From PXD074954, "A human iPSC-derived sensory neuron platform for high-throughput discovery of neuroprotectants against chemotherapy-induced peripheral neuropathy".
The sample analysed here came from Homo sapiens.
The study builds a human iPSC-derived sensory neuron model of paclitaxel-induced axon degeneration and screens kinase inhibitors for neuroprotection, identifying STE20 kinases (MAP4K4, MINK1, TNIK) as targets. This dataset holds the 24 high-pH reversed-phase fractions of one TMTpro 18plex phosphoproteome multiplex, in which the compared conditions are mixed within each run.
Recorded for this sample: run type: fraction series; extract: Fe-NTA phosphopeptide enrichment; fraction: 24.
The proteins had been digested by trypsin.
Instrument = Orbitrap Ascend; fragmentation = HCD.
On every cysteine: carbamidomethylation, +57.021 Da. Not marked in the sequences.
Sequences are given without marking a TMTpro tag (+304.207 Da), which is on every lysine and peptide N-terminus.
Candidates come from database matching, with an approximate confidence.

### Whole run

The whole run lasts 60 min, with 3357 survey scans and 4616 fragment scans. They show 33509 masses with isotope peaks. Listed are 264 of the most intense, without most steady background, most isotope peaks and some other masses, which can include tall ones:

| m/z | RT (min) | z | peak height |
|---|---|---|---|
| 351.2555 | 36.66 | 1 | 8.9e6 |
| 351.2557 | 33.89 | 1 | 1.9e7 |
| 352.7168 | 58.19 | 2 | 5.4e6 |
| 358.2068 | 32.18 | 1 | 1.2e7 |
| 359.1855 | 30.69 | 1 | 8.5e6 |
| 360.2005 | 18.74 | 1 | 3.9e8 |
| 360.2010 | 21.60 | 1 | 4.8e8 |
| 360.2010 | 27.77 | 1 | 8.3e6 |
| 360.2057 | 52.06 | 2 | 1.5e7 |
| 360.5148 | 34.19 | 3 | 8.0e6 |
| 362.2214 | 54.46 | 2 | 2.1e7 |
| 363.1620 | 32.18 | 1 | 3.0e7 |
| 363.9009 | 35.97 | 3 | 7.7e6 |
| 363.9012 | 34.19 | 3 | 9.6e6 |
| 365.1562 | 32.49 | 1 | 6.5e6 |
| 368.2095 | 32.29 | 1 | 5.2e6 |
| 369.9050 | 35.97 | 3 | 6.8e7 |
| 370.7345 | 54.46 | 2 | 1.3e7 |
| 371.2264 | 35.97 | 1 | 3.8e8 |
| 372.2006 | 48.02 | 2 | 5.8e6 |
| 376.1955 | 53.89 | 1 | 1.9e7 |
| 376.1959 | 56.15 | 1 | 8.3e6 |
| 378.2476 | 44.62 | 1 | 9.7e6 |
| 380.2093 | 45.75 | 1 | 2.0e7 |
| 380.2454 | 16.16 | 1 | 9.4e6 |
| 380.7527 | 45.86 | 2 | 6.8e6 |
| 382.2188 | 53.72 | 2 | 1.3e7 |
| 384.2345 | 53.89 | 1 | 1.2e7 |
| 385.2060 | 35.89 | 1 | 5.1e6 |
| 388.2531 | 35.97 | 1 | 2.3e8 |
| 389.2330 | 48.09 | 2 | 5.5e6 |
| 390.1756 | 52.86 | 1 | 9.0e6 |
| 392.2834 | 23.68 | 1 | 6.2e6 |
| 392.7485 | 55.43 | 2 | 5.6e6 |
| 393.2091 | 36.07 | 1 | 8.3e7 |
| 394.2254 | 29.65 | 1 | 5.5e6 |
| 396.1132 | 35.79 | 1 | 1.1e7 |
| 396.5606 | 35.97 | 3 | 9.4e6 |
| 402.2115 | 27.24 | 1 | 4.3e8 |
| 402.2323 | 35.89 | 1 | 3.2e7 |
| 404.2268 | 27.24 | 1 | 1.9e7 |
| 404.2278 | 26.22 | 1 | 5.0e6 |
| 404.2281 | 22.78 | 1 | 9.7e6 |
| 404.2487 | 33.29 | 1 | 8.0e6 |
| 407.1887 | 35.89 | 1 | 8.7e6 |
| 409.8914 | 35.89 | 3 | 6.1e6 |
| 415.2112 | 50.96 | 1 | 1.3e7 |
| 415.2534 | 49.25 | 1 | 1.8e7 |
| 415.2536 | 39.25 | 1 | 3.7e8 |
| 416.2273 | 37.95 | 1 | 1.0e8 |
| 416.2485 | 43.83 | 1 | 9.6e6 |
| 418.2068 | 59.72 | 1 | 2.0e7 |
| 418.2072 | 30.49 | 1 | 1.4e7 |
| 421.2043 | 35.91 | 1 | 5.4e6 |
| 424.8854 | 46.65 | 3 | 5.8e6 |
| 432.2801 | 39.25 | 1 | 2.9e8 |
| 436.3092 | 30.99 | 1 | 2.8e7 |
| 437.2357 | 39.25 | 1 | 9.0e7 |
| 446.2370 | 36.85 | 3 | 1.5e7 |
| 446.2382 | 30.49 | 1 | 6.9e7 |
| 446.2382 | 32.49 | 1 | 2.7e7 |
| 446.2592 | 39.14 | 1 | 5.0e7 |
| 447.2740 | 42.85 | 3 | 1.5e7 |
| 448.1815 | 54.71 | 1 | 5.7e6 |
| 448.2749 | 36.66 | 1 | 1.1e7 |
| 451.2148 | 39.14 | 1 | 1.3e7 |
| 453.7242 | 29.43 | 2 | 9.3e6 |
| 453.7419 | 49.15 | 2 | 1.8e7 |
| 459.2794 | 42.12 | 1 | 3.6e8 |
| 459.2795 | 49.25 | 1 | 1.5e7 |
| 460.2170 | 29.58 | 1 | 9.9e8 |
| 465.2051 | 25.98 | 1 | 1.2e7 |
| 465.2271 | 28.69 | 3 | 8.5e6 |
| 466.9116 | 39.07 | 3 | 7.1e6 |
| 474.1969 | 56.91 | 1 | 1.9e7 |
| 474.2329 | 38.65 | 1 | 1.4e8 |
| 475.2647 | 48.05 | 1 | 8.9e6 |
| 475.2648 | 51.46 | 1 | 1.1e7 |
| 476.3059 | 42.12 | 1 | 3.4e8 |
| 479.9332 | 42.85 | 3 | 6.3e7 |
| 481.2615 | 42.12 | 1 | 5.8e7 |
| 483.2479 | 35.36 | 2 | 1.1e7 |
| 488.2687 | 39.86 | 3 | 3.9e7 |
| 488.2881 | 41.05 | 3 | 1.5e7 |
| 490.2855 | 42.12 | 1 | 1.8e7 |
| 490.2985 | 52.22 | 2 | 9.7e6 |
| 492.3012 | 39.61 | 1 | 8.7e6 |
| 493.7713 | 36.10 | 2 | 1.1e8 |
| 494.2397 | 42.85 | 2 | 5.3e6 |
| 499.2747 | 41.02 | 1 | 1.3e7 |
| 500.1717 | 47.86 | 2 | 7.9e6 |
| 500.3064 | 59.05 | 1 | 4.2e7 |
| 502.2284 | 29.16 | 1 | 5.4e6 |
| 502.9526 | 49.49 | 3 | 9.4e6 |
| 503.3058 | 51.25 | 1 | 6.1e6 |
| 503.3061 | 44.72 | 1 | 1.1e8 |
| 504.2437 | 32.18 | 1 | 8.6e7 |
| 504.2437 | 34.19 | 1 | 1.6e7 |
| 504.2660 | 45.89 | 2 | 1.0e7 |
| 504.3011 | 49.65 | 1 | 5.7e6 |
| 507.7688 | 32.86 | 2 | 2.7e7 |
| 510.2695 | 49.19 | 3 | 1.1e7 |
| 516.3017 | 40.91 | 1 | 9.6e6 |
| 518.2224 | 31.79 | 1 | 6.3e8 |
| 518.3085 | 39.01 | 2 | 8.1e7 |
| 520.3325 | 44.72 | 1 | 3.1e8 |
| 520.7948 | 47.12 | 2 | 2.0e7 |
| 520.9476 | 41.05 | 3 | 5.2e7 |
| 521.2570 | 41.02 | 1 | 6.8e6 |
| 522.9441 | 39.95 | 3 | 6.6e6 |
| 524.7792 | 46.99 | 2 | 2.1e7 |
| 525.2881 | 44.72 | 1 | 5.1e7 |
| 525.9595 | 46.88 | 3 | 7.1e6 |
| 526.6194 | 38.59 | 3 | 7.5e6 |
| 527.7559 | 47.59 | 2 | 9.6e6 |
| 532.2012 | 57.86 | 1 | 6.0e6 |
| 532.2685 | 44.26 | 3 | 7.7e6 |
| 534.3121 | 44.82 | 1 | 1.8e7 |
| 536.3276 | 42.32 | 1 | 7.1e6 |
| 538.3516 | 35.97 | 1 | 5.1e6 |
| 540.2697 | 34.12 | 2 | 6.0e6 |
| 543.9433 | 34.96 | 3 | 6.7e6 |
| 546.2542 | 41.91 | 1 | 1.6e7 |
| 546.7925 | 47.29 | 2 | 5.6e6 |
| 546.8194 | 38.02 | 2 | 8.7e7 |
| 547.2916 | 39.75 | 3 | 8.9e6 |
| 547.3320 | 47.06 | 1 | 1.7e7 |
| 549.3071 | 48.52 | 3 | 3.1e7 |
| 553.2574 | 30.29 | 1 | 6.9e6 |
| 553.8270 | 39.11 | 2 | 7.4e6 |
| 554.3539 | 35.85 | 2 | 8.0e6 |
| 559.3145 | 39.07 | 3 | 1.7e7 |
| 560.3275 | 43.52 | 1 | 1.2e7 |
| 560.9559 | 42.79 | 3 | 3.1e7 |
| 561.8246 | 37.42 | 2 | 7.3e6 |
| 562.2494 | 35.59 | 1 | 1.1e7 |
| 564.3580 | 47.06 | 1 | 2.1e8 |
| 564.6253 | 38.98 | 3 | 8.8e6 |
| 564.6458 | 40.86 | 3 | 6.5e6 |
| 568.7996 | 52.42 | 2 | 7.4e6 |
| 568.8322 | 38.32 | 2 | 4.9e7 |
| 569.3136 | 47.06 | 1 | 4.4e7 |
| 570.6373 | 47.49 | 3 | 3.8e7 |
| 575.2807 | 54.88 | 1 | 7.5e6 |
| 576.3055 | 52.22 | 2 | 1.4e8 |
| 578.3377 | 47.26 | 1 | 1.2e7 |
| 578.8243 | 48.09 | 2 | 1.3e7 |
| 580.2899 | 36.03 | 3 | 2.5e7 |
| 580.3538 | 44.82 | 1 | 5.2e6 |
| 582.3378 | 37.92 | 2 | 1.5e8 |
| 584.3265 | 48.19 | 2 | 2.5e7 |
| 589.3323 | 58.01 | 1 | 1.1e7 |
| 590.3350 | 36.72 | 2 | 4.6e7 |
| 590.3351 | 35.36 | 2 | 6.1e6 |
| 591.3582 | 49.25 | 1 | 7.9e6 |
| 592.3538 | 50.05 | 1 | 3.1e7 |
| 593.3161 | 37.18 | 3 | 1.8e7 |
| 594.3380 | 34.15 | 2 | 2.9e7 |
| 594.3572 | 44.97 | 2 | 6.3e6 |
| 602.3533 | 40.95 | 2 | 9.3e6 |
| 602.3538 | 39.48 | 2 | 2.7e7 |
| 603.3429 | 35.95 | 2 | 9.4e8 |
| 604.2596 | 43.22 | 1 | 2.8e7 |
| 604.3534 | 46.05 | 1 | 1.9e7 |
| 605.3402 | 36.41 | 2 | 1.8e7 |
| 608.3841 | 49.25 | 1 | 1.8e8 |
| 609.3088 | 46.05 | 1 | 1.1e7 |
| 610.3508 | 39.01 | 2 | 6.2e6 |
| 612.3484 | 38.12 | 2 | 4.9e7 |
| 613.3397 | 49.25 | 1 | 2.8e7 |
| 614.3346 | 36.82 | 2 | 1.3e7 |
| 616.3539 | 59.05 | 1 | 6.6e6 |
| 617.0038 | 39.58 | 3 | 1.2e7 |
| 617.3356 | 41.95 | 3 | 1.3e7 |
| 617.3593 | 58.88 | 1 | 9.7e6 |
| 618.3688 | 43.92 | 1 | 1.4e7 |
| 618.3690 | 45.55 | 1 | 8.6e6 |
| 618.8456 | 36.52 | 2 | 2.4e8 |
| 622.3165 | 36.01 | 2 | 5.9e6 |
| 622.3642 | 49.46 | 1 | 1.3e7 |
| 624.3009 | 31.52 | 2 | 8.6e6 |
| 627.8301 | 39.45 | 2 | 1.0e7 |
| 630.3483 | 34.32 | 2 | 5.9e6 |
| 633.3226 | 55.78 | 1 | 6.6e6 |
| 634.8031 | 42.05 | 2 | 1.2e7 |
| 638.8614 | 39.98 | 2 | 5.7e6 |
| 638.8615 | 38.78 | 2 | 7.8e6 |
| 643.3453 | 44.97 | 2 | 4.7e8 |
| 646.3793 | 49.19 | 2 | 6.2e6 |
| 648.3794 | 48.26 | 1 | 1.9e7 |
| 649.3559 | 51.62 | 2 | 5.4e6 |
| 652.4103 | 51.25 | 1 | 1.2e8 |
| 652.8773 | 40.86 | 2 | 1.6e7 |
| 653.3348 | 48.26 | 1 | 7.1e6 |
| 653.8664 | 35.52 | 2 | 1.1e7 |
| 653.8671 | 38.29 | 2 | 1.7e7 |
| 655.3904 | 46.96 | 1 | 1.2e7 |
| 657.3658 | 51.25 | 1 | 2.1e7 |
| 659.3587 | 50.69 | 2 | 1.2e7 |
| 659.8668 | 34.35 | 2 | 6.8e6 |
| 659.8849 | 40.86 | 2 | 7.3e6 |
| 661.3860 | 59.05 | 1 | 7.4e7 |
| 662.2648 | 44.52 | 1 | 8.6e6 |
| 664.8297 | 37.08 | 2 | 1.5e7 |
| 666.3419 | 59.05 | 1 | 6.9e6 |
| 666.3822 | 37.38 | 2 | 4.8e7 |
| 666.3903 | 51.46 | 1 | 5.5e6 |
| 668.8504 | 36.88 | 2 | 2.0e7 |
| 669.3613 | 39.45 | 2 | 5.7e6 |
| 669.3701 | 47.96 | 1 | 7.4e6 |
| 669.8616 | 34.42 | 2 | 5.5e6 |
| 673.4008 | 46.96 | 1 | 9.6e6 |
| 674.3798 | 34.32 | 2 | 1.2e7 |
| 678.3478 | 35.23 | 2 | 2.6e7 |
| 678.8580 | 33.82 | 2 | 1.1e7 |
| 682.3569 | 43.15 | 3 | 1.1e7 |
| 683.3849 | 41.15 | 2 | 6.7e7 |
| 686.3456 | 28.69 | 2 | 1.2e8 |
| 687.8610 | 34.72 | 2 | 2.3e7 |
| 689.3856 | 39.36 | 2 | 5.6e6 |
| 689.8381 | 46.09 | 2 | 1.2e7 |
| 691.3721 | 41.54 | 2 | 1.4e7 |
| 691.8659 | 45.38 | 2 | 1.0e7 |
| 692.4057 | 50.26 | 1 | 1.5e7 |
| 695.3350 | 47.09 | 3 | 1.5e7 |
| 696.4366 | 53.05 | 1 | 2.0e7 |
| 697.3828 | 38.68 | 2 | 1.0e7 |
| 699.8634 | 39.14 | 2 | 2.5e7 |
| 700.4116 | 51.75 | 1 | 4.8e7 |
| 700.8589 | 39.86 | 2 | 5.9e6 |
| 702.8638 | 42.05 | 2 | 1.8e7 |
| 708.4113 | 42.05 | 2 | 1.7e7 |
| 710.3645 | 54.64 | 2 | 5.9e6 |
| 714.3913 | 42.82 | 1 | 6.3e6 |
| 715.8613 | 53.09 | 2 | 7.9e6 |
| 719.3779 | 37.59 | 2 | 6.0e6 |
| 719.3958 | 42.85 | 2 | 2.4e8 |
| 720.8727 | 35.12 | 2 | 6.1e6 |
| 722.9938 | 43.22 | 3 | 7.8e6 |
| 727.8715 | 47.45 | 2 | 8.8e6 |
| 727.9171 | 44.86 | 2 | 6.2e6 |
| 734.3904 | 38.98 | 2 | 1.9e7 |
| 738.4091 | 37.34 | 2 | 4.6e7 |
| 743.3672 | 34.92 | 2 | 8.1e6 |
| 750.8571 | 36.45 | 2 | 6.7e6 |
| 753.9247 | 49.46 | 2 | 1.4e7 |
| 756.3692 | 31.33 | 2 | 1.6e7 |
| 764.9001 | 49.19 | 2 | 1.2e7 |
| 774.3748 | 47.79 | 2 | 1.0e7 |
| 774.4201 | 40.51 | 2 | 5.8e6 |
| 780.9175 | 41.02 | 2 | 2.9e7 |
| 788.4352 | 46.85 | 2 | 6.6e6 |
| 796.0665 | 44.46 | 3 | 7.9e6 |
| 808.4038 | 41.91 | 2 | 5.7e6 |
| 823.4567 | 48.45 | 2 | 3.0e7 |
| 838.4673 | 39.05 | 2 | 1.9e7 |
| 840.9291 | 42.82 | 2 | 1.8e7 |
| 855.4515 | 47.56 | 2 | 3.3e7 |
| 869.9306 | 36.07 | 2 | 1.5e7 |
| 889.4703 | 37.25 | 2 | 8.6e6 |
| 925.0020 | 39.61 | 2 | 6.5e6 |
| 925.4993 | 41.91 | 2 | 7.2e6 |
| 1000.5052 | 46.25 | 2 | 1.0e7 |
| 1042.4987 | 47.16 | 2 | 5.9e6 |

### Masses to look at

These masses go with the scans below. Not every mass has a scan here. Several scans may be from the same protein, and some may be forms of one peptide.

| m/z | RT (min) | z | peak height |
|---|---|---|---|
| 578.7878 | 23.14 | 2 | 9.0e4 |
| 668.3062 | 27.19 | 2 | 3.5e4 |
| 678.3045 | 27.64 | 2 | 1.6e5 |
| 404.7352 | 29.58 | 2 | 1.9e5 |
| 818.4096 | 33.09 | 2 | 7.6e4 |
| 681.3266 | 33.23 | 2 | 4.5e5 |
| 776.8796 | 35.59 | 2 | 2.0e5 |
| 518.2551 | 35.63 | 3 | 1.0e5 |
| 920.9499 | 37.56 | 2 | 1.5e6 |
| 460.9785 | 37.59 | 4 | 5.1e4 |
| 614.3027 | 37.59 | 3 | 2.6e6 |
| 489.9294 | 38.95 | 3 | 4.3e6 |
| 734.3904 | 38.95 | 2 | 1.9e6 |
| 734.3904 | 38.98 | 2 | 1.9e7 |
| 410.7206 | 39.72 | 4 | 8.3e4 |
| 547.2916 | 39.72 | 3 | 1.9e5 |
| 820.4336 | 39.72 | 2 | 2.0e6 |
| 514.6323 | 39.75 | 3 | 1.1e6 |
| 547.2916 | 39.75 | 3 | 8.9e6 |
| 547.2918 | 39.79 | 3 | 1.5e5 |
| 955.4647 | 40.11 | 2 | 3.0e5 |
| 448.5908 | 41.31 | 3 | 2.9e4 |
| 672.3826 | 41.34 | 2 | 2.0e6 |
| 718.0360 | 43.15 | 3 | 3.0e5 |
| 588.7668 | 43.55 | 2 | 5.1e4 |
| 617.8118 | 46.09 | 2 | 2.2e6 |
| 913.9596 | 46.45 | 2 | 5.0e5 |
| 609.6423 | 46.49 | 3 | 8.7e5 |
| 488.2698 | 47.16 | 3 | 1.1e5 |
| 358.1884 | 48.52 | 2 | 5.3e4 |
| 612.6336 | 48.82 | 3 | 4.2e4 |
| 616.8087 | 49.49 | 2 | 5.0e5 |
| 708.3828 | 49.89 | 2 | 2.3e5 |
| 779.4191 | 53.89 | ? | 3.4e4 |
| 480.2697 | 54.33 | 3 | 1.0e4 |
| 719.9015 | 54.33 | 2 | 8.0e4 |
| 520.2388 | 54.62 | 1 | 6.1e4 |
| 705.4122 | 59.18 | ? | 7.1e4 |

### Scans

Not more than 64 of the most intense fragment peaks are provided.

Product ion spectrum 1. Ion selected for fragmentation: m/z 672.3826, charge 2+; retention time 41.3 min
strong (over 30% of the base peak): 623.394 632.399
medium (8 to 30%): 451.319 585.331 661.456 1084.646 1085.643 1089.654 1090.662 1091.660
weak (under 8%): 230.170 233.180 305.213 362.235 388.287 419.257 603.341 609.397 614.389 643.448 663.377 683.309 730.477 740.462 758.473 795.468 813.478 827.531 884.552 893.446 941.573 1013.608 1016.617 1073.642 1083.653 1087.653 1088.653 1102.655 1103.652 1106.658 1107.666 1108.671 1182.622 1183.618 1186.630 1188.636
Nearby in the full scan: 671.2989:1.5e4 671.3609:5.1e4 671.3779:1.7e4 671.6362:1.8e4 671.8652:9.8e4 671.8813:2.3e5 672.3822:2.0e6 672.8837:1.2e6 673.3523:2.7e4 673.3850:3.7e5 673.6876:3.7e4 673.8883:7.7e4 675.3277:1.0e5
Leading candidate: GGPS[Phospho]PLK
Conf.: almost certain, 99%
Alternative assignments: nothing close
From: Adhesion G-protein coupled receptor G1 (ADGRG1, Q9Y653) (or a close relative)
Annotated peaks:
451.319 → y1
661.456 → y3
362.235 → b1
419.257 → b2
683.309 → b4
893.446 → b6
643.448 → y3-18
730.477 → y4-98
827.531 → y5-98
884.552 → y6-98
585.331 → b4-98
795.468 → b6-98
623.394 → p-98^2
663.377 → p-18^2
305.213 → tag ion

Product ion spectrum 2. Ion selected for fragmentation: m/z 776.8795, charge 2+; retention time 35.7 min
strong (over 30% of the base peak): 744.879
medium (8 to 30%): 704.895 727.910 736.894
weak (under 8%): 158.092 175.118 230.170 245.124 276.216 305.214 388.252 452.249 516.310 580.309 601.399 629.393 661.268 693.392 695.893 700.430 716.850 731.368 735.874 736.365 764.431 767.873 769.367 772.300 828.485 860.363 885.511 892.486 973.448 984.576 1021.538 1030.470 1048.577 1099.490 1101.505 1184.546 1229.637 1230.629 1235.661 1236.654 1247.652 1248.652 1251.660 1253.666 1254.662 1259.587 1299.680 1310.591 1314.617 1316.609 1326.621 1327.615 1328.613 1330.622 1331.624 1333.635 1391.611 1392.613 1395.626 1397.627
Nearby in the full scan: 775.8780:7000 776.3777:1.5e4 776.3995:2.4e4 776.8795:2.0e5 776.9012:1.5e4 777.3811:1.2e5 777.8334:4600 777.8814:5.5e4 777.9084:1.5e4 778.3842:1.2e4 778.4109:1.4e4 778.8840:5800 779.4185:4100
Leading candidate: M[Oxidation]AGIAQGVY[Phospho]SR
Conf.: almost certain, 99%
Alternative assignments: nothing close
From: Acyl-CoA dehydrogenase family member 11 (ACAD11, Q709F0)
Annotated peaks:
175.118 → y1
661.268 → y5
860.363 → y7
973.448 → y8
1030.470 → y9
1101.505 → y10
452.249 → b1
580.309 → b3
693.392 → b4
764.431 → b5
892.486 → b6
1048.577 → b8
158.092 → y1-17
245.124 → y2-17
772.300 → y6-17
516.310 → b3-64
629.393 → b4-64
700.430 → b5-64
828.485 → b6-64
885.511 → b7-64
984.576 → b8-64
744.879 → p-64^2
767.873 → p-18^2
305.214 → tag ion

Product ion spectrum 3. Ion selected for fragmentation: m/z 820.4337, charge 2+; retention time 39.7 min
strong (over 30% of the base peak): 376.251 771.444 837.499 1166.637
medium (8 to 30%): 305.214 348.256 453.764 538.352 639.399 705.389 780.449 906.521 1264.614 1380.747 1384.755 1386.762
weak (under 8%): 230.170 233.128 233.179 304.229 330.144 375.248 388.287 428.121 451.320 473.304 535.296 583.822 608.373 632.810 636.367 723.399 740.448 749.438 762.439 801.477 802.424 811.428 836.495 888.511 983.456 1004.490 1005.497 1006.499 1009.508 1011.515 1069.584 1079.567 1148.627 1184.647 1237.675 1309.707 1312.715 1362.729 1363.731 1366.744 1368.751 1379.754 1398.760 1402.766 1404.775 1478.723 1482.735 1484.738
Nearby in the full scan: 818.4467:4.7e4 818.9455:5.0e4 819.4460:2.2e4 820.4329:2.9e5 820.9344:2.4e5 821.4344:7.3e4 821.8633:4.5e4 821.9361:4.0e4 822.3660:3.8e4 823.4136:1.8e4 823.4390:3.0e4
Leading candidate: APYS[Phospho]PTTSK
Conf.: almost certain, 99%
Alternative assignments: nothing close
From: Deubiquitinating protein VCPIP1 (VCPIP1, Q96JH7)
Annotated peaks:
451.320 → y1
538.352 → y2
639.399 → y3
740.448 → y4
837.499 → y5
1004.490 → y6
1264.614 → y8
632.810 → y8^2
376.251 → b1
473.304 → b2
636.367 → b3
906.521 → y6-98
453.764 → y6-98^2
1069.584 → y7-98
535.296 → y7-98^2
1166.637 → y8-98
583.822 → y8-98^2
705.389 → b4-98
983.456 → b6-18
348.256 → a1
608.373 → a3
771.444 → p-98^2
811.428 → p-18^2
428.121 → int(PYS[Phospho])
305.214 → tag ion
1005.497 → y6+i
1006.499 → y6+2i

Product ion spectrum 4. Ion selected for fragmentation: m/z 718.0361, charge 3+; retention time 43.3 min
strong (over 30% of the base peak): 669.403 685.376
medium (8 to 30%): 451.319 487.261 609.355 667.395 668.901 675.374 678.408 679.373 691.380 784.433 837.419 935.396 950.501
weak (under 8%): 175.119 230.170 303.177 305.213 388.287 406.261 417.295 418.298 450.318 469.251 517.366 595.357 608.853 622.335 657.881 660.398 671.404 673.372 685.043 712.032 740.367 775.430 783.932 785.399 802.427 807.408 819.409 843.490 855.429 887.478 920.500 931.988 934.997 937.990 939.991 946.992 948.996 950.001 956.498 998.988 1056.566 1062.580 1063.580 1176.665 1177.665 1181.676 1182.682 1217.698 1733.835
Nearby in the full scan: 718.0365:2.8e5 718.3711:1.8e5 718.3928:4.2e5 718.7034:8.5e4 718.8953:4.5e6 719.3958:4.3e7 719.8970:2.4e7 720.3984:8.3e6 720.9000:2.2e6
Leading candidate: TSEYKPPSS[Phospho]PSQR
Conf.: highly likely, 90%
Alternative assignments: TSEYKPPS[Phospho]SPSQR - less likely, 10%
From: Kinesin-like protein KIF26B (KIF26B, Q2KJY2)
Annotated peaks for the first candidate:
175.119 → y1
303.177 → y2
487.261 → y4
935.396 → y8
406.261 → b1
622.335 → b3
785.399 → b4
1217.698 → b5
609.355 → b5^2
657.881 → b6^2
469.251 → y4-18
740.367 → y7-98
837.419 → y8-98
784.433 → b9-98^2
685.376 → p-98^3
712.032 → p-18^3
305.213 → tag ion

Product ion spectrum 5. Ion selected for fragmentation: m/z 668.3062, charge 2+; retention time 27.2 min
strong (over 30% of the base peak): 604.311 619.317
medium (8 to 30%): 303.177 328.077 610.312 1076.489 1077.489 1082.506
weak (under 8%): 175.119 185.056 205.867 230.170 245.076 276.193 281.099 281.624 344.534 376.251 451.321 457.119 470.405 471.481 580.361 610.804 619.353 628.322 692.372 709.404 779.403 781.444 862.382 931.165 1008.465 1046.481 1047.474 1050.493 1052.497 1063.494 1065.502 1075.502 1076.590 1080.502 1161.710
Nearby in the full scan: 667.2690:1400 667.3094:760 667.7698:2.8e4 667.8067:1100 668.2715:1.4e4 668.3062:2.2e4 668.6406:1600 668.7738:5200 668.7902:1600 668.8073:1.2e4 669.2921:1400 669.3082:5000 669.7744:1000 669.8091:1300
Leading candidate: ANMASSS[Phospho]QR
Conf.: about even, 55%
Alternative assignments: ANMASS[Phospho]SQR - about even, 40%
From: Centrin-2 (CETN2, P41208)
Annotated peaks for the first candidate:
175.119 → y1
303.177 → y2
376.251 → b1
692.372 → b4
779.403 → b5
862.382 → y8-98
604.311 → b3-17
619.317 → p-98^2

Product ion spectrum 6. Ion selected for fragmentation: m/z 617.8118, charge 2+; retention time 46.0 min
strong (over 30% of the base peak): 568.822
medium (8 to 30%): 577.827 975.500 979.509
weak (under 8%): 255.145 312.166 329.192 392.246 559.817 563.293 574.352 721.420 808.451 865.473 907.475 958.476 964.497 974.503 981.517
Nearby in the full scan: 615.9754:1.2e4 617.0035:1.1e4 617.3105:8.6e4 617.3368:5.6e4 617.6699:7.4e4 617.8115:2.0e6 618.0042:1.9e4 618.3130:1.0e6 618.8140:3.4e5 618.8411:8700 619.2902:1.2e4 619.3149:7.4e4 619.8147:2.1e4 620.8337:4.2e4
Leading candidate: SLS[Phospho]FSGPR
Conf.: highly likely, 95%
Alternative assignments: nothing close
From: NHS-like protein 1 (NHSL1, Q5SYE7)
Annotated peaks:
329.192 → y3
563.293 → y5
392.246 → b1
255.145 → y2-17
312.166 → y3-17
574.352 → b3-98
721.420 → b4-98
808.451 → b5-98
865.473 → b6-98
568.822 → p-98^2

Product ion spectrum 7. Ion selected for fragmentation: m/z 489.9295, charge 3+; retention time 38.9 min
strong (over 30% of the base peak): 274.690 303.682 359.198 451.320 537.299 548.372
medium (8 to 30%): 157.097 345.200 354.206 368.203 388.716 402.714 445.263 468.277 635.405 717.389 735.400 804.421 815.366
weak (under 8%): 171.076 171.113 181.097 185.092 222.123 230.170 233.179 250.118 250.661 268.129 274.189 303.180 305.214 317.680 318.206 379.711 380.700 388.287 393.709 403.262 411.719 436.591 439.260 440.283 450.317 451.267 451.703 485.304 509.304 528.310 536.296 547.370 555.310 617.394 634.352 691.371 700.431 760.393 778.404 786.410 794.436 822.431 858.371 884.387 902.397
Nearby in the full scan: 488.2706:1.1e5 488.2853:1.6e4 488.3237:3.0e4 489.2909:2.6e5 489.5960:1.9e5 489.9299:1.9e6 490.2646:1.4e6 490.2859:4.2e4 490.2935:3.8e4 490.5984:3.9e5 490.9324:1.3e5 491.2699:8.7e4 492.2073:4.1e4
Leading candidate: YS[Phospho]PTSPK
Conf.: almost certain, 99%
Alternative assignments: nothing close
From: DNA-directed RNA polymerase II subunit RPB1 (POLR2A, P24928)
Annotated peaks:
451.320 → y1
548.372 → y2
274.690 → y2^2
635.405 → y3
318.206 → y3^2
468.277 → b1
617.394 → y3-18
537.299 → b2-98
634.352 → b3-98
735.400 → b4-98
815.366 → b4-18
822.431 → b5-98
902.397 → b5-18
440.283 → a1
157.097 → int(SP-28)
185.092 → int(SP)
305.214 → tag ion

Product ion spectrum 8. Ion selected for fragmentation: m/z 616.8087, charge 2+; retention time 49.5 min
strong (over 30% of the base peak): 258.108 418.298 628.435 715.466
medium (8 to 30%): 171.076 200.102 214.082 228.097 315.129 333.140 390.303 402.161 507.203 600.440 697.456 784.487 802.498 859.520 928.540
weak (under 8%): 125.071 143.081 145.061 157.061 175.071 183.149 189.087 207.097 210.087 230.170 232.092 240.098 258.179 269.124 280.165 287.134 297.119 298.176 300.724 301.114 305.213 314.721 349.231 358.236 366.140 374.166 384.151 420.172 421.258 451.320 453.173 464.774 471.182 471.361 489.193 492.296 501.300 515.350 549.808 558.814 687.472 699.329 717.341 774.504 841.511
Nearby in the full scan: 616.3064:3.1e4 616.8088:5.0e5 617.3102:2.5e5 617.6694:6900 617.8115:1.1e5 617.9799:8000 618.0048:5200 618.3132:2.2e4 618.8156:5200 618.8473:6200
Leading candidate: LPISSGS[Phospho]TS
Conf.: almost certain, 98%
Alternative assignments: nothing close
From: Adhesion G-protein coupled receptor G1 (ADGRG1, Q9Y653)
Annotated peaks:
207.097 → y2
418.298 → b1
515.350 → b2
628.435 → b3
715.466 → b4
802.498 → b5
859.520 → b6
189.087 → y2-18
333.140 → y4-98
420.172 → y5-98
507.203 → y6-98
717.341 → y8-98
697.456 → b4-18
784.487 → b5-18
841.511 → b6-18
928.540 → b7-98
390.303 → a1
600.440 → a3
687.472 → a4
774.504 → a5
145.061 → int(SG)
157.061 → int(SS-18)
175.071 → int(SS)
214.082 → int(SSG-18)
232.092 → int(SSG)
280.165 → int(PIS-18)
298.176 → int(PIS)
305.213 → tag ion

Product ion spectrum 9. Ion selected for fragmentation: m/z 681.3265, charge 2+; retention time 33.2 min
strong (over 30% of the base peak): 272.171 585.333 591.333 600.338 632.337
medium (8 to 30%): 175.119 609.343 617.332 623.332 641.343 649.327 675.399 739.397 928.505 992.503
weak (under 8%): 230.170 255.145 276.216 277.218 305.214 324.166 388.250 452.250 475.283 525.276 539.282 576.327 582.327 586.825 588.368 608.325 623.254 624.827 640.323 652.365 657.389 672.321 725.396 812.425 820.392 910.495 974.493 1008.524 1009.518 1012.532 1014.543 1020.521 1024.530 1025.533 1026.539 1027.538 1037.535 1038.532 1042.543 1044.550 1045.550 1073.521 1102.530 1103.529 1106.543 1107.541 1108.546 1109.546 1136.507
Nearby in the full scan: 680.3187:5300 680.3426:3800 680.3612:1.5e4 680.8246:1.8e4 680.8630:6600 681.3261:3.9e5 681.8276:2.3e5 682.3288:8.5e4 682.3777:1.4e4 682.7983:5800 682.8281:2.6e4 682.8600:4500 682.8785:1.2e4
Leading candidate: M[Oxidation]SLSPSS[Phospho]PR
Conf.: highly likely, 95%
Alternative assignments: nothing close
From: Ankyrin repeat and LEM domain-containing protein 2 (ANKLE2, Q86XL3)
Annotated peaks:
175.119 → y1
272.171 → y2
623.254 → y5
452.250 → b1
539.282 → b2
652.365 → b3
739.397 → b4
255.145 → y2-17
525.276 → y5-98
725.396 → y7-98
812.425 → y8-98
475.283 → b2-64
588.368 → b3-64
675.399 → b4-64
992.503 → b7-98
632.337 → p-98^2
649.327 → p-64^2
672.321 → p-18^2
305.214 → tag ion

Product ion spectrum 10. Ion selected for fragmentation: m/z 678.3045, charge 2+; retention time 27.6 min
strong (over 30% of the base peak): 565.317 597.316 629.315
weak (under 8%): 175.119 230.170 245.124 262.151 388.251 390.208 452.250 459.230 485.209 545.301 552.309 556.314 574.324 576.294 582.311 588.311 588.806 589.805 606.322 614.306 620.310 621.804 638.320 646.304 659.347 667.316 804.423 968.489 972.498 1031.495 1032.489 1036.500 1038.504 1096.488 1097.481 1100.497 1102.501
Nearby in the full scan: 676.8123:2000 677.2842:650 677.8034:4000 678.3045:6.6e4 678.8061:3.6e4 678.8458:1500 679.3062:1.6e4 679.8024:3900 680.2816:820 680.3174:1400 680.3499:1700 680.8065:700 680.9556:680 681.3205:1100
Leading candidate: M[Oxidation]M[Oxidation]SLS[Phospho]QSR
Conf.: more likely than not, 80%
Alternative assignments: M[Oxidation]M[Oxidation]S[Phospho]LSQSR - less likely, 20%
From: Receptor-interacting serine/threonine-protein kinase 2 (RIPK2, O43353)
Annotated peaks for the first candidate:
175.119 → y1
262.151 → y2
390.208 → y3
452.250 → b1
245.124 → y2-17
459.230 → y4-98
659.347 → y6-98
629.315 → p-98^2
646.304 → p-64^2

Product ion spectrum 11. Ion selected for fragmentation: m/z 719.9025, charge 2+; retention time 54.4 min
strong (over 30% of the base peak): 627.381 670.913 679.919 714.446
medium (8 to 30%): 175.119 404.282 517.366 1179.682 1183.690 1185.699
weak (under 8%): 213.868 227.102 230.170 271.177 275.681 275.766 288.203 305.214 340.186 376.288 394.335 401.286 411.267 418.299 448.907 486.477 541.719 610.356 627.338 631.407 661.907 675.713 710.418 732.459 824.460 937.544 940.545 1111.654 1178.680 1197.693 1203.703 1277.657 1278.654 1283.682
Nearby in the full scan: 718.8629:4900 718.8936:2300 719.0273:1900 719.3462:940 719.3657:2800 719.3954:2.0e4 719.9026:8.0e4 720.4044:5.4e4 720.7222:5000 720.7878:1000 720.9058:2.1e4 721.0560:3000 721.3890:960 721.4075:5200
Leading candidate: VINT[Phospho]PEILR
Conf.: almost certain, 98%
Alternative assignments: nothing close
From: Disintegrin and metalloproteinase domain-containing protein 19 (ADAM19, Q9H013)
Annotated peaks:
175.119 → y1
288.203 → y2
401.286 → y3
627.381 → y5
404.282 → b1
517.366 → b2
631.407 → b3
271.177 → y2-17
610.356 → y5-17
710.418 → y6-98
824.460 → y7-98
937.544 → y8-98
714.446 → b4-98
940.545 → b6-98
376.288 → a1
670.913 → p-98^2
227.102 → int(PE)
340.186 → int(PEI)
305.214 → tag ion

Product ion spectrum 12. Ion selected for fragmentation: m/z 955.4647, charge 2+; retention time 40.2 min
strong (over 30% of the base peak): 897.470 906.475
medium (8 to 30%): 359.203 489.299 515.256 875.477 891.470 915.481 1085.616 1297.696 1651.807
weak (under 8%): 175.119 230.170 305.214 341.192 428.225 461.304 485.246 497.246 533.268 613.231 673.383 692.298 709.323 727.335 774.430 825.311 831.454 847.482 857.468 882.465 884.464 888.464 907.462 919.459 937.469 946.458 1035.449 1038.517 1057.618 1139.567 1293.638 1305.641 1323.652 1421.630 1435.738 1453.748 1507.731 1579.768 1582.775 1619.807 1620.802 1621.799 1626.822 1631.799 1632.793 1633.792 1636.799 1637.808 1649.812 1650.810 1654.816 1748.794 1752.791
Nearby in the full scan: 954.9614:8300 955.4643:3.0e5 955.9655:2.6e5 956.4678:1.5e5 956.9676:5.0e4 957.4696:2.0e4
Leading candidate: PSPSTTPLPDSS[Phospho]PSR
Conf.: highly likely, 95%
Alternative assignments: nothing close
From: NHS-like protein 1 (NHSL1, Q5SYE7)
Annotated peaks:
175.119 → y1
359.203 → y3
613.231 → y5
825.311 → y7
1035.449 → y9
1421.630 → y13
489.299 → b2
673.383 → b4
774.430 → b5
875.477 → b6
1085.616 → b8
1297.696 → b10
341.192 → y3-18
428.225 → y4-98
515.256 → y5-98
727.335 → y7-98
937.469 → y9-98
1038.517 → y10-98
1139.567 → y11-98
1323.652 → y13-98
857.468 → b6-18
1453.748 → b12-98
461.304 → a2
847.482 → a6
1057.618 → a8
906.475 → p-98^2
946.458 → p-18^2
305.214 → tag ion

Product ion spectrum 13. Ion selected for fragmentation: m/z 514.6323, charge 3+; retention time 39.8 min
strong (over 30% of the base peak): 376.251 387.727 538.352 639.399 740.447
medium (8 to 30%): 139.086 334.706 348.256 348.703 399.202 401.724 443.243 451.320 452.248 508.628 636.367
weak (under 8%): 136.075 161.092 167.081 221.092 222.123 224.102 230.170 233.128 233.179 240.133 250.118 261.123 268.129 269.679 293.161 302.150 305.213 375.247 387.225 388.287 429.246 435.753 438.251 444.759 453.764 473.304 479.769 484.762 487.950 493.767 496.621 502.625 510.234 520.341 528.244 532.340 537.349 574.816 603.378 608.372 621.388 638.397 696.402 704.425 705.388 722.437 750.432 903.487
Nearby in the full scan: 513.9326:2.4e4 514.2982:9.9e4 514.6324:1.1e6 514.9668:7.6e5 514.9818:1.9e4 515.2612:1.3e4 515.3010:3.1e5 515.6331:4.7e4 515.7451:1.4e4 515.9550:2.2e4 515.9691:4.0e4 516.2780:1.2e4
Relative to scan 3, this peptide measures about 97.98 Da lighter. The peaks in common include scan 3's b1, b2, b3, y1, y2, y3 and y4.
Leading candidate: APYS[Dehydrated]PTTSK
Conf.: more likely than not, 70%
Alternative assignments: APYSPT[Dehydrated]TSK - less likely, 15%
From: Deubiquitinating protein VCPIP1 (VCPIP1, Q96JH7)
Annotated peaks for the first candidate:
451.320 → y1
538.352 → y2
269.679 → y2^2
639.399 → y3
740.447 → y4
453.764 → y6^2
376.251 → b1
473.304 → b2
636.367 → b3
705.388 → b4
903.487 → b6
520.341 → y2-18
621.388 → y3-18
722.437 → y4-18
444.759 → y6-18^2
574.816 → y8-18^2
348.256 → a1
608.372 → a3
508.628 → p-18^3
139.086 → int(S[Dehydrated]P-28)
167.081 → int(S[Dehydrated]P)
233.128 → int(PY-28)
250.118 → int(S[Dehydrated]PT-18)
261.123 → int(PY)
268.129 → int(S[Dehydrated]PT)
528.244 → int(PYS[Dehydrated]PT)
136.075 → immonium Y
305.213 → tag ion

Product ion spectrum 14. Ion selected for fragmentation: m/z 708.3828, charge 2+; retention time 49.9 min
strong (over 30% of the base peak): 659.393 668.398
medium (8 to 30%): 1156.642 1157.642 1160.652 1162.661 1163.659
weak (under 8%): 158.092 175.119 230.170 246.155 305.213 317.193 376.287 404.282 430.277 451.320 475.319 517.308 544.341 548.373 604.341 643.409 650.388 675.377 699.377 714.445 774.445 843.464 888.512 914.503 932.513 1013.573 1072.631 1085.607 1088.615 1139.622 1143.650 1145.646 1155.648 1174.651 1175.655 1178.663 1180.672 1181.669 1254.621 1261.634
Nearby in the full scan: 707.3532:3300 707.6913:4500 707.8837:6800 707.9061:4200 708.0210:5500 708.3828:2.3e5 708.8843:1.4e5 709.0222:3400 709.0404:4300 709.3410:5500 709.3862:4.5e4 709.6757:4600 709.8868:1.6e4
Leading candidate: VAS[Phospho]VASSLAAR
Conf.: almost certain, 99%
Alternative assignments: nothing close
From: Protocadherin-16 (DCHS1, Q96JQ0)
Annotated peaks:
175.119 → y1
246.155 → y2
317.193 → y3
430.277 → y4
517.308 → y5
604.341 → y6
675.377 → y7
774.445 → y8
404.282 → b1
475.319 → b2
158.092 → y1-17
843.464 → y9-98
914.503 → y10-98
544.341 → b3-98
643.409 → b4-98
714.445 → b5-98
888.512 → b7-98
1072.631 → b9-98
376.287 → a1
659.393 → p-98^2
699.377 → p-18^2
305.213 → tag ion

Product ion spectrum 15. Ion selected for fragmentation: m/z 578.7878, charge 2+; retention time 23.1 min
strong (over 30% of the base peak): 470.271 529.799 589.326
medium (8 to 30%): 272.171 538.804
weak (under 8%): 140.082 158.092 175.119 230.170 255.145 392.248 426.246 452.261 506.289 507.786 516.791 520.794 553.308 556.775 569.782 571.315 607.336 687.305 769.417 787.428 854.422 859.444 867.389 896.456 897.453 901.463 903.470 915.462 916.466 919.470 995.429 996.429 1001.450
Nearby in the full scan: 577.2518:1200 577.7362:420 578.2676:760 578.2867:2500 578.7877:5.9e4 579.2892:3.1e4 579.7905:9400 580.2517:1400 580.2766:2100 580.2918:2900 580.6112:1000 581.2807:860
Leading candidate: SNT[Phospho]PTPR
Conf.: almost certain, 98%
Alternative assignments: nothing close
From: Transducin-like enhancer protein 4 (TLE4, Q04727) (or a close relative)
Annotated peaks:
175.119 → y1
272.171 → y2
470.271 → y4
392.248 → b1
506.289 → b2
687.305 → b3
158.092 → y1-17
255.145 → y2-17
452.261 → y4-18
553.308 → y5-98
589.326 → b3-98
787.428 → b5-98
867.389 → b5-18
529.799 → p-98^2
569.782 → p-18^2

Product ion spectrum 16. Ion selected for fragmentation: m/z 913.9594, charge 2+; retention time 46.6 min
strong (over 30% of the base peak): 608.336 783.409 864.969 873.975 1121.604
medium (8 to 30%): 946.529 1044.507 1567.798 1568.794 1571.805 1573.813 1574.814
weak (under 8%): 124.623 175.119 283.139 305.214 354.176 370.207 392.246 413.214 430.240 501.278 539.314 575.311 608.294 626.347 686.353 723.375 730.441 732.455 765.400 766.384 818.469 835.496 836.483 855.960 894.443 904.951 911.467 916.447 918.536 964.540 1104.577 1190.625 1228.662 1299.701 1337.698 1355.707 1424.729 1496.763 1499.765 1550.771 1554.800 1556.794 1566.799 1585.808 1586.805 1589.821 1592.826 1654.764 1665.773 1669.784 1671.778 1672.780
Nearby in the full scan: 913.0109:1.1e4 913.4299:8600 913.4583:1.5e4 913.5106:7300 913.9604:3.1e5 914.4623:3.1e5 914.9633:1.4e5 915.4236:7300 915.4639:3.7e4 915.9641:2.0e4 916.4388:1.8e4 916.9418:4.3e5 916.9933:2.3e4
Leading candidate: SFS[Phospho]PLQPGQAPTGR
Conf.: almost certain, 99%
Alternative assignments: nothing close
From: Autophagy-related protein 9A (ATG9A, Q7Z3C6)
Annotated peaks:
175.119 → y1
430.240 → y4
501.278 → y5
686.353 → y7
783.409 → y8
911.467 → y9
1121.604 → y11
392.246 → b1
539.314 → b2
916.447 → b5
1044.507 → b6
413.214 → y4-17
765.400 → y8-18
766.384 → y8-17
894.443 → y9-17
1104.577 → y11-17
1190.625 → y12-98
1337.698 → y13-98
608.336 → b3-98
818.469 → b5-98
946.529 → b6-98
1228.662 → b9-98
1299.701 → b10-98
864.969 → p-98^2
904.951 → p-18^2
283.139 → int(QPG)
354.176 → int(PGQA)
305.214 → tag ion

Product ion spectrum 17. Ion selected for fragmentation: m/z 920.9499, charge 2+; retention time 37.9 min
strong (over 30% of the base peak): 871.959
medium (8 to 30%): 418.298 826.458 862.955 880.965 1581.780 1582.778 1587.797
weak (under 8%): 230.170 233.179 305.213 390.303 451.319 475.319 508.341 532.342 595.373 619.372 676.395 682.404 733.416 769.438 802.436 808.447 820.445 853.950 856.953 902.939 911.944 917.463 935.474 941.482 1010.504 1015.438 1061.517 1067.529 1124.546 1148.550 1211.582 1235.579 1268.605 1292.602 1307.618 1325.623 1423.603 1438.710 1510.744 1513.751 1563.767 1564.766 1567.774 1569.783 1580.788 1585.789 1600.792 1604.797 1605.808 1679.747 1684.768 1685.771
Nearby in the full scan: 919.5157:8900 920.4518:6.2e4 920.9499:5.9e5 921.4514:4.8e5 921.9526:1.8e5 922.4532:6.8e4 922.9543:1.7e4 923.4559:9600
Leading candidate: LGGSGGS[Phospho]N[Deamidated]GSSSGK
Conf.: highly likely, 90%
Alternative assignments: nothing close
From: RNA-binding protein 15 (RBM15, Q96T37)
Annotated peaks:
451.319 → y1
508.341 → y2
595.373 → y3
682.404 → y4
769.438 → y5
826.458 → y6
941.482 → y7
1423.603 → y13
418.298 → b1
475.319 → b2
532.342 → b3
619.372 → b4
676.395 → b5
733.416 → b6
1015.438 → b8
808.447 → y6-18
1010.504 → y8-98
1067.529 → y9-98
1124.546 → y10-98
1211.582 → y11-98
1268.605 → y12-98
1325.623 → y13-98
802.436 → b7-98
917.463 → b8-98
1061.517 → b10-98
1148.550 → b11-98
1235.579 → b12-98
1292.602 → b13-98
390.303 → a1
871.959 → p-98^2
911.944 → p-18^2
305.213 → tag ion

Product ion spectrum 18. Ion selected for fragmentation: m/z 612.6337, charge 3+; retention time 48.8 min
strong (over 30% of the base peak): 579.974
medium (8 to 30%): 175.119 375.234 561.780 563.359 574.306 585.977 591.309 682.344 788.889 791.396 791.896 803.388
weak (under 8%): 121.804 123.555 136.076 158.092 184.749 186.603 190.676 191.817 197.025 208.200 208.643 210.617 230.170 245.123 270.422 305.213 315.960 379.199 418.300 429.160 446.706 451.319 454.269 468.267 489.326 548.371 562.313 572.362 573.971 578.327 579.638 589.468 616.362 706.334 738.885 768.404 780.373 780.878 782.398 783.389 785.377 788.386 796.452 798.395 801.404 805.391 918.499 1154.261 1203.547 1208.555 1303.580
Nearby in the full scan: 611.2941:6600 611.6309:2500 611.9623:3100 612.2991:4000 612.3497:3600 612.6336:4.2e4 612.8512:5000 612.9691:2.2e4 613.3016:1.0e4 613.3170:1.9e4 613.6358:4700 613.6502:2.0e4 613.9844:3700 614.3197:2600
Leading candidate: LES[Phospho]YRPDTDLSR
Conf.: almost certain, 99%
Alternative assignments: nothing close
From: Cyclin-Y (CCNY, Q8ND76)
Annotated peaks:
175.119 → y1
375.234 → y3
591.309 → y5
706.334 → y6
803.388 → y7
561.780 → y9^2
418.300 → b1
158.092 → y1-17
245.123 → y2-17
785.377 → y7-18
616.362 → b3-98
468.267 → b5-98^2
574.306 → b7-98^2
682.344 → b9-98^2
738.885 → b10-98^2
782.398 → b11-98^2
579.974 → p-98^3
429.160 → int(PDTD)
136.076 → immonium Y
305.213 → tag ion

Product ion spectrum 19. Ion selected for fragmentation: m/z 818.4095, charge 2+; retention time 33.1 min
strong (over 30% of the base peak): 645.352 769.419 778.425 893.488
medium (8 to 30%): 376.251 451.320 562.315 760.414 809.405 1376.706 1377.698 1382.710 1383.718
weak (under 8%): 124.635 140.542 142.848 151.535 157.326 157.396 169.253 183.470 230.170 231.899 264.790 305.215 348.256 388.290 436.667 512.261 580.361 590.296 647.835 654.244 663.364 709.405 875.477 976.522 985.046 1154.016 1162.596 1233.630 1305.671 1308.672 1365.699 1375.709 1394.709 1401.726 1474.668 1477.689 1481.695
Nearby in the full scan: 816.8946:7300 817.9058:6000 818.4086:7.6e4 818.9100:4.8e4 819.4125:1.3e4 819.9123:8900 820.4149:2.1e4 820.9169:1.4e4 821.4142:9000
Leading candidate: AGETPS[Phospho]EEK
Conf.: about even, 60%
Alternative assignments: AGET[Phospho]PSEEK - about even, 40%
From: Neuromodulin (GAP43, P17677)
Annotated peaks for the first candidate:
451.320 → y1
580.361 → y2
709.405 → y3
376.251 → b1
562.315 → b3
663.364 → b4
760.414 → b5
778.425 → y4-98
875.477 → y5-98
976.522 → y6-98
1162.596 → y8-98
645.352 → b4-18
348.256 → a1
769.419 → p-98^2
809.405 → p-18^2
305.215 → tag ion

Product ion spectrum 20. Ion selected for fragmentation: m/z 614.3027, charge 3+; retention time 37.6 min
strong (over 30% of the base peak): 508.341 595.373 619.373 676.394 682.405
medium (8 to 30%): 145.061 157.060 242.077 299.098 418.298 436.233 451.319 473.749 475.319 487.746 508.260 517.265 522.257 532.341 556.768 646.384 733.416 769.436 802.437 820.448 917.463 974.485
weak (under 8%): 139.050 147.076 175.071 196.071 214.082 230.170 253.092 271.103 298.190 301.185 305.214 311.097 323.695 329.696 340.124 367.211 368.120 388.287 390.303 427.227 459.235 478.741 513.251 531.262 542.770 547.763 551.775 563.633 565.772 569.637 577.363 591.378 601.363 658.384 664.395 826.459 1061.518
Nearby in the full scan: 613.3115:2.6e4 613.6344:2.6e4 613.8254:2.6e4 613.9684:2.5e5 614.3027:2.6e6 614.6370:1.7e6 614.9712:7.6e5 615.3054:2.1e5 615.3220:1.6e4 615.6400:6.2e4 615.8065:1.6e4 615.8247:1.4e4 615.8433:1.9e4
Same neutral mass as scan 17, in a different charge state and at about the same time. A modification may sit on another residue here, which would move the fragments between the two sites. Shared peaks include that scan's b3, b4, b5, b6, y1, y2, y3 and y4.
Leading candidate: LGGSGGSN[Deamidated]GS[Phospho]SSGK
Conf.: highly likely, 90%
Alternative assignments: nothing close
From: RNA-binding protein 15 (RBM15, Q96T37)
Annotated peaks:
451.319 → y1
508.341 → y2
595.373 → y3
298.190 → y3^2
682.405 → y4
418.298 → b1
475.319 → b2
532.341 → b3
619.373 → b4
676.394 → b5
733.416 → b6
820.448 → b7
577.363 → y3-18
664.395 → y4-18
601.363 → b4-18
658.384 → b5-18
802.437 → b7-18
917.463 → b8-18
974.485 → b9-18
1061.518 → b10-98
390.303 → a1
591.378 → a4
145.061 → int(GS)
147.076 → int(SS-28)
157.060 → int(SS-18)
175.071 → int(SS)
305.214 → tag ion

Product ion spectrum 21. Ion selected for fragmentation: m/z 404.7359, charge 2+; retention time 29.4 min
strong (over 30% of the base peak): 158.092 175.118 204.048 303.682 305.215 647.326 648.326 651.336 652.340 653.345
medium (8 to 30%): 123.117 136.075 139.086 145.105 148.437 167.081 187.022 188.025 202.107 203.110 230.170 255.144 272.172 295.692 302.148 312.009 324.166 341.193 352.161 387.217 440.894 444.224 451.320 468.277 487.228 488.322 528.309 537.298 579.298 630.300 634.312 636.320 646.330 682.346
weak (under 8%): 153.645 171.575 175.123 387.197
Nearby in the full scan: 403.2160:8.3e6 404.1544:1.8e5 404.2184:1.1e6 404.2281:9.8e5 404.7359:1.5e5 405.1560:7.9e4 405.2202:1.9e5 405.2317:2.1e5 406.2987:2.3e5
Leading candidate: no confident match

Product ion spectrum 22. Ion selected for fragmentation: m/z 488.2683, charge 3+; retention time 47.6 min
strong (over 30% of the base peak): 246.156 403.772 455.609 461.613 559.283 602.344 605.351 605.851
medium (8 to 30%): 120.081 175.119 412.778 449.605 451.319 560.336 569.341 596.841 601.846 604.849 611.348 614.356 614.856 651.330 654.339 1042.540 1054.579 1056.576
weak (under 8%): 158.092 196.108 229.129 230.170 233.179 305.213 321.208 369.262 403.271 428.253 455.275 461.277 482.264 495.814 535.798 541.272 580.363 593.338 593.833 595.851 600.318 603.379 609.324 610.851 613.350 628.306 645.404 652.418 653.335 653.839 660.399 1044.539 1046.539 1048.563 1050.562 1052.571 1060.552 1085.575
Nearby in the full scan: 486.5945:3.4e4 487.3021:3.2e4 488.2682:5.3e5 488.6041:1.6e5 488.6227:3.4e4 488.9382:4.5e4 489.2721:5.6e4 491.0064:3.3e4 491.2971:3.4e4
Leading candidate: KS[Phospho]PSEAR
Conf.: almost certain, 99%
Alternative assignments: nothing close
From: Microtubule-associated protein 1B (MAP1B, P46821)
Annotated peaks:
175.119 → y1
246.156 → y2
559.283 → y5
369.262 → b1^2
609.324 → b5^2
158.092 → y1-17
229.129 → y2-17
541.272 → y5-18
628.306 → y6-98
403.772 → b2-98^2
495.814 → b4-98^2
535.798 → b4-18^2
560.336 → b5-98^2
600.318 → b5-18^2
595.851 → b6-98^2
455.609 → p-98^3
482.264 → p-18^3
305.213 → tag ion

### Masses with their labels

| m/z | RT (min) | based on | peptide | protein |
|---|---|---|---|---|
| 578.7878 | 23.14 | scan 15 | SNT[Phospho]PTPR | TLE4 (or a close relative) |
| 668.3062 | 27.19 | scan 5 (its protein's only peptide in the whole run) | ANMASSS[Phospho]QR (site uncertain) | CETN2 (rests on one peptide) |
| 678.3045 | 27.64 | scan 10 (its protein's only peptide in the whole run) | M[Oxidation]M[Oxidation]SLS[Phospho]QSR (site uncertain) | RIPK2 (rests on one peptide) |
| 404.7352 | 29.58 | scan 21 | unknown | - |
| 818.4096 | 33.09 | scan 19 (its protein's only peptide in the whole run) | AGETPS[Phospho]EEK (site uncertain) | GAP43 (rests on one peptide) |
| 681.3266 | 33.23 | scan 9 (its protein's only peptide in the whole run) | M[Oxidation]SLSPSS[Phospho]PR | ANKLE2 (rests on one peptide) |
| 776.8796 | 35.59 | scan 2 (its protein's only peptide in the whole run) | M[Oxidation]AGIAQGVY[Phospho]SR | ACAD11 (rests on one peptide) |
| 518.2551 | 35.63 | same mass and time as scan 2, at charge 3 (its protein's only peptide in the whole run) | M[Oxidation]AGIAQGVY[Phospho]SR | ACAD11 (rests on one peptide) |
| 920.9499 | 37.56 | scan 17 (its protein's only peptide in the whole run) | LGGSGGS[Phospho]N[Deamidated]GSSSGK | RBM15 (rests on one peptide) |
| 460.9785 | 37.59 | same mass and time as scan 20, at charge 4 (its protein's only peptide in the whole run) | LGGSGGSN[Deamidated]GS[Phospho]SSGK | RBM15 (rests on one peptide) |
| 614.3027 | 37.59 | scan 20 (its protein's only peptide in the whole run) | LGGSGGSN[Deamidated]GS[Phospho]SSGK | RBM15 (rests on one peptide) |
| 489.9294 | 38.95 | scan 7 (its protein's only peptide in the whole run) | YS[Phospho]PTSPK | POLR2A (rests on one peptide) |
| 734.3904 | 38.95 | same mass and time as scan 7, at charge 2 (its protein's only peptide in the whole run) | YS[Phospho]PTSPK | POLR2A (rests on one peptide) |
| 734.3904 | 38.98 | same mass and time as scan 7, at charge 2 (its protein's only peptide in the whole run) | YS[Phospho]PTSPK | POLR2A (rests on one peptide) |
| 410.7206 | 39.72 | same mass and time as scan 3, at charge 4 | APYS[Phospho]PTTSK | VCPIP1 |
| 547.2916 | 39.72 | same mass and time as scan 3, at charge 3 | APYS[Phospho]PTTSK | VCPIP1 |
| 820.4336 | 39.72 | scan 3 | APYS[Phospho]PTTSK | VCPIP1 |
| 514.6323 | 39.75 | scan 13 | APYS[Dehydrated]PTTSK (site uncertain) | VCPIP1 |
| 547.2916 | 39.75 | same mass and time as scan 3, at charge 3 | APYS[Phospho]PTTSK | VCPIP1 |
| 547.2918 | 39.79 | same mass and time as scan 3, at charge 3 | APYS[Phospho]PTTSK | VCPIP1 |
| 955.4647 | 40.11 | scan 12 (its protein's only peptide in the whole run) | PSPSTTPLPDSS[Phospho]PSR | NHSL1 (rests on one peptide) |
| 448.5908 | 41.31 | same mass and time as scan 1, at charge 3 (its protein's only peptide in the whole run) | GGPS[Phospho]PLK | ADGRG1 (or a close relative) (rests on one peptide) |
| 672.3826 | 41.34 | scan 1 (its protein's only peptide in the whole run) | GGPS[Phospho]PLK | ADGRG1 (or a close relative) (rests on one peptide) |
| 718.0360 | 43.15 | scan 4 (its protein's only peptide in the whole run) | TSEYKPPSS[Phospho]PSQR (site uncertain) | KIF26B (rests on one peptide) |
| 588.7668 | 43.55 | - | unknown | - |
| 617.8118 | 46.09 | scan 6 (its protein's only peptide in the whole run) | SLS[Phospho]FSGPR | NHSL1 (rests on one peptide) |
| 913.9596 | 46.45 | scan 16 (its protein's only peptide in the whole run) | SFS[Phospho]PLQPGQAPTGR | ATG9A (rests on one peptide) |
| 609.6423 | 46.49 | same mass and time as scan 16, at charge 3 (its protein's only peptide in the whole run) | SFS[Phospho]PLQPGQAPTGR | ATG9A (rests on one peptide) |
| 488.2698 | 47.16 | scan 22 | KS[Phospho]PSEAR | MAP1B |
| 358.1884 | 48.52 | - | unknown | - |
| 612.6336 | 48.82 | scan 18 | LES[Phospho]YRPDTDLSR | CCNY |
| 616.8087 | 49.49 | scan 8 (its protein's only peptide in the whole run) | LPISSGS[Phospho]TS | ADGRG1 (rests on one peptide) |
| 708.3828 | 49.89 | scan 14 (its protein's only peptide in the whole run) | VAS[Phospho]VASSLAAR | DCHS1 (rests on one peptide) |
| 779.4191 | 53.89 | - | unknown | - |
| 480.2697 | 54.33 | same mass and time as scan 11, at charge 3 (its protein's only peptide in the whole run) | VINT[Phospho]PEILR | ADAM19 (rests on one peptide) |
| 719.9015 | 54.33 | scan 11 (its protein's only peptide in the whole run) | VINT[Phospho]PEILR | ADAM19 (rests on one peptide) |
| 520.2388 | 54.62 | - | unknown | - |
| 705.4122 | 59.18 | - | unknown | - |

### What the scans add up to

- Scans 1 and 8: 2 peptides of Adhesion G-protein coupled receptor G1 (ADGRG1, Q9Y653). These scans cover residues 667-673 and 681-689 of its 693 residues. 1 of the peptides could also come from a close relative.
- Scans 6 and 12: 2 peptides of NHS-like protein 1 (NHSL1, Q5SYE7). These scans cover residues 1180-1194 and 1493-1500 of its 1610 residues.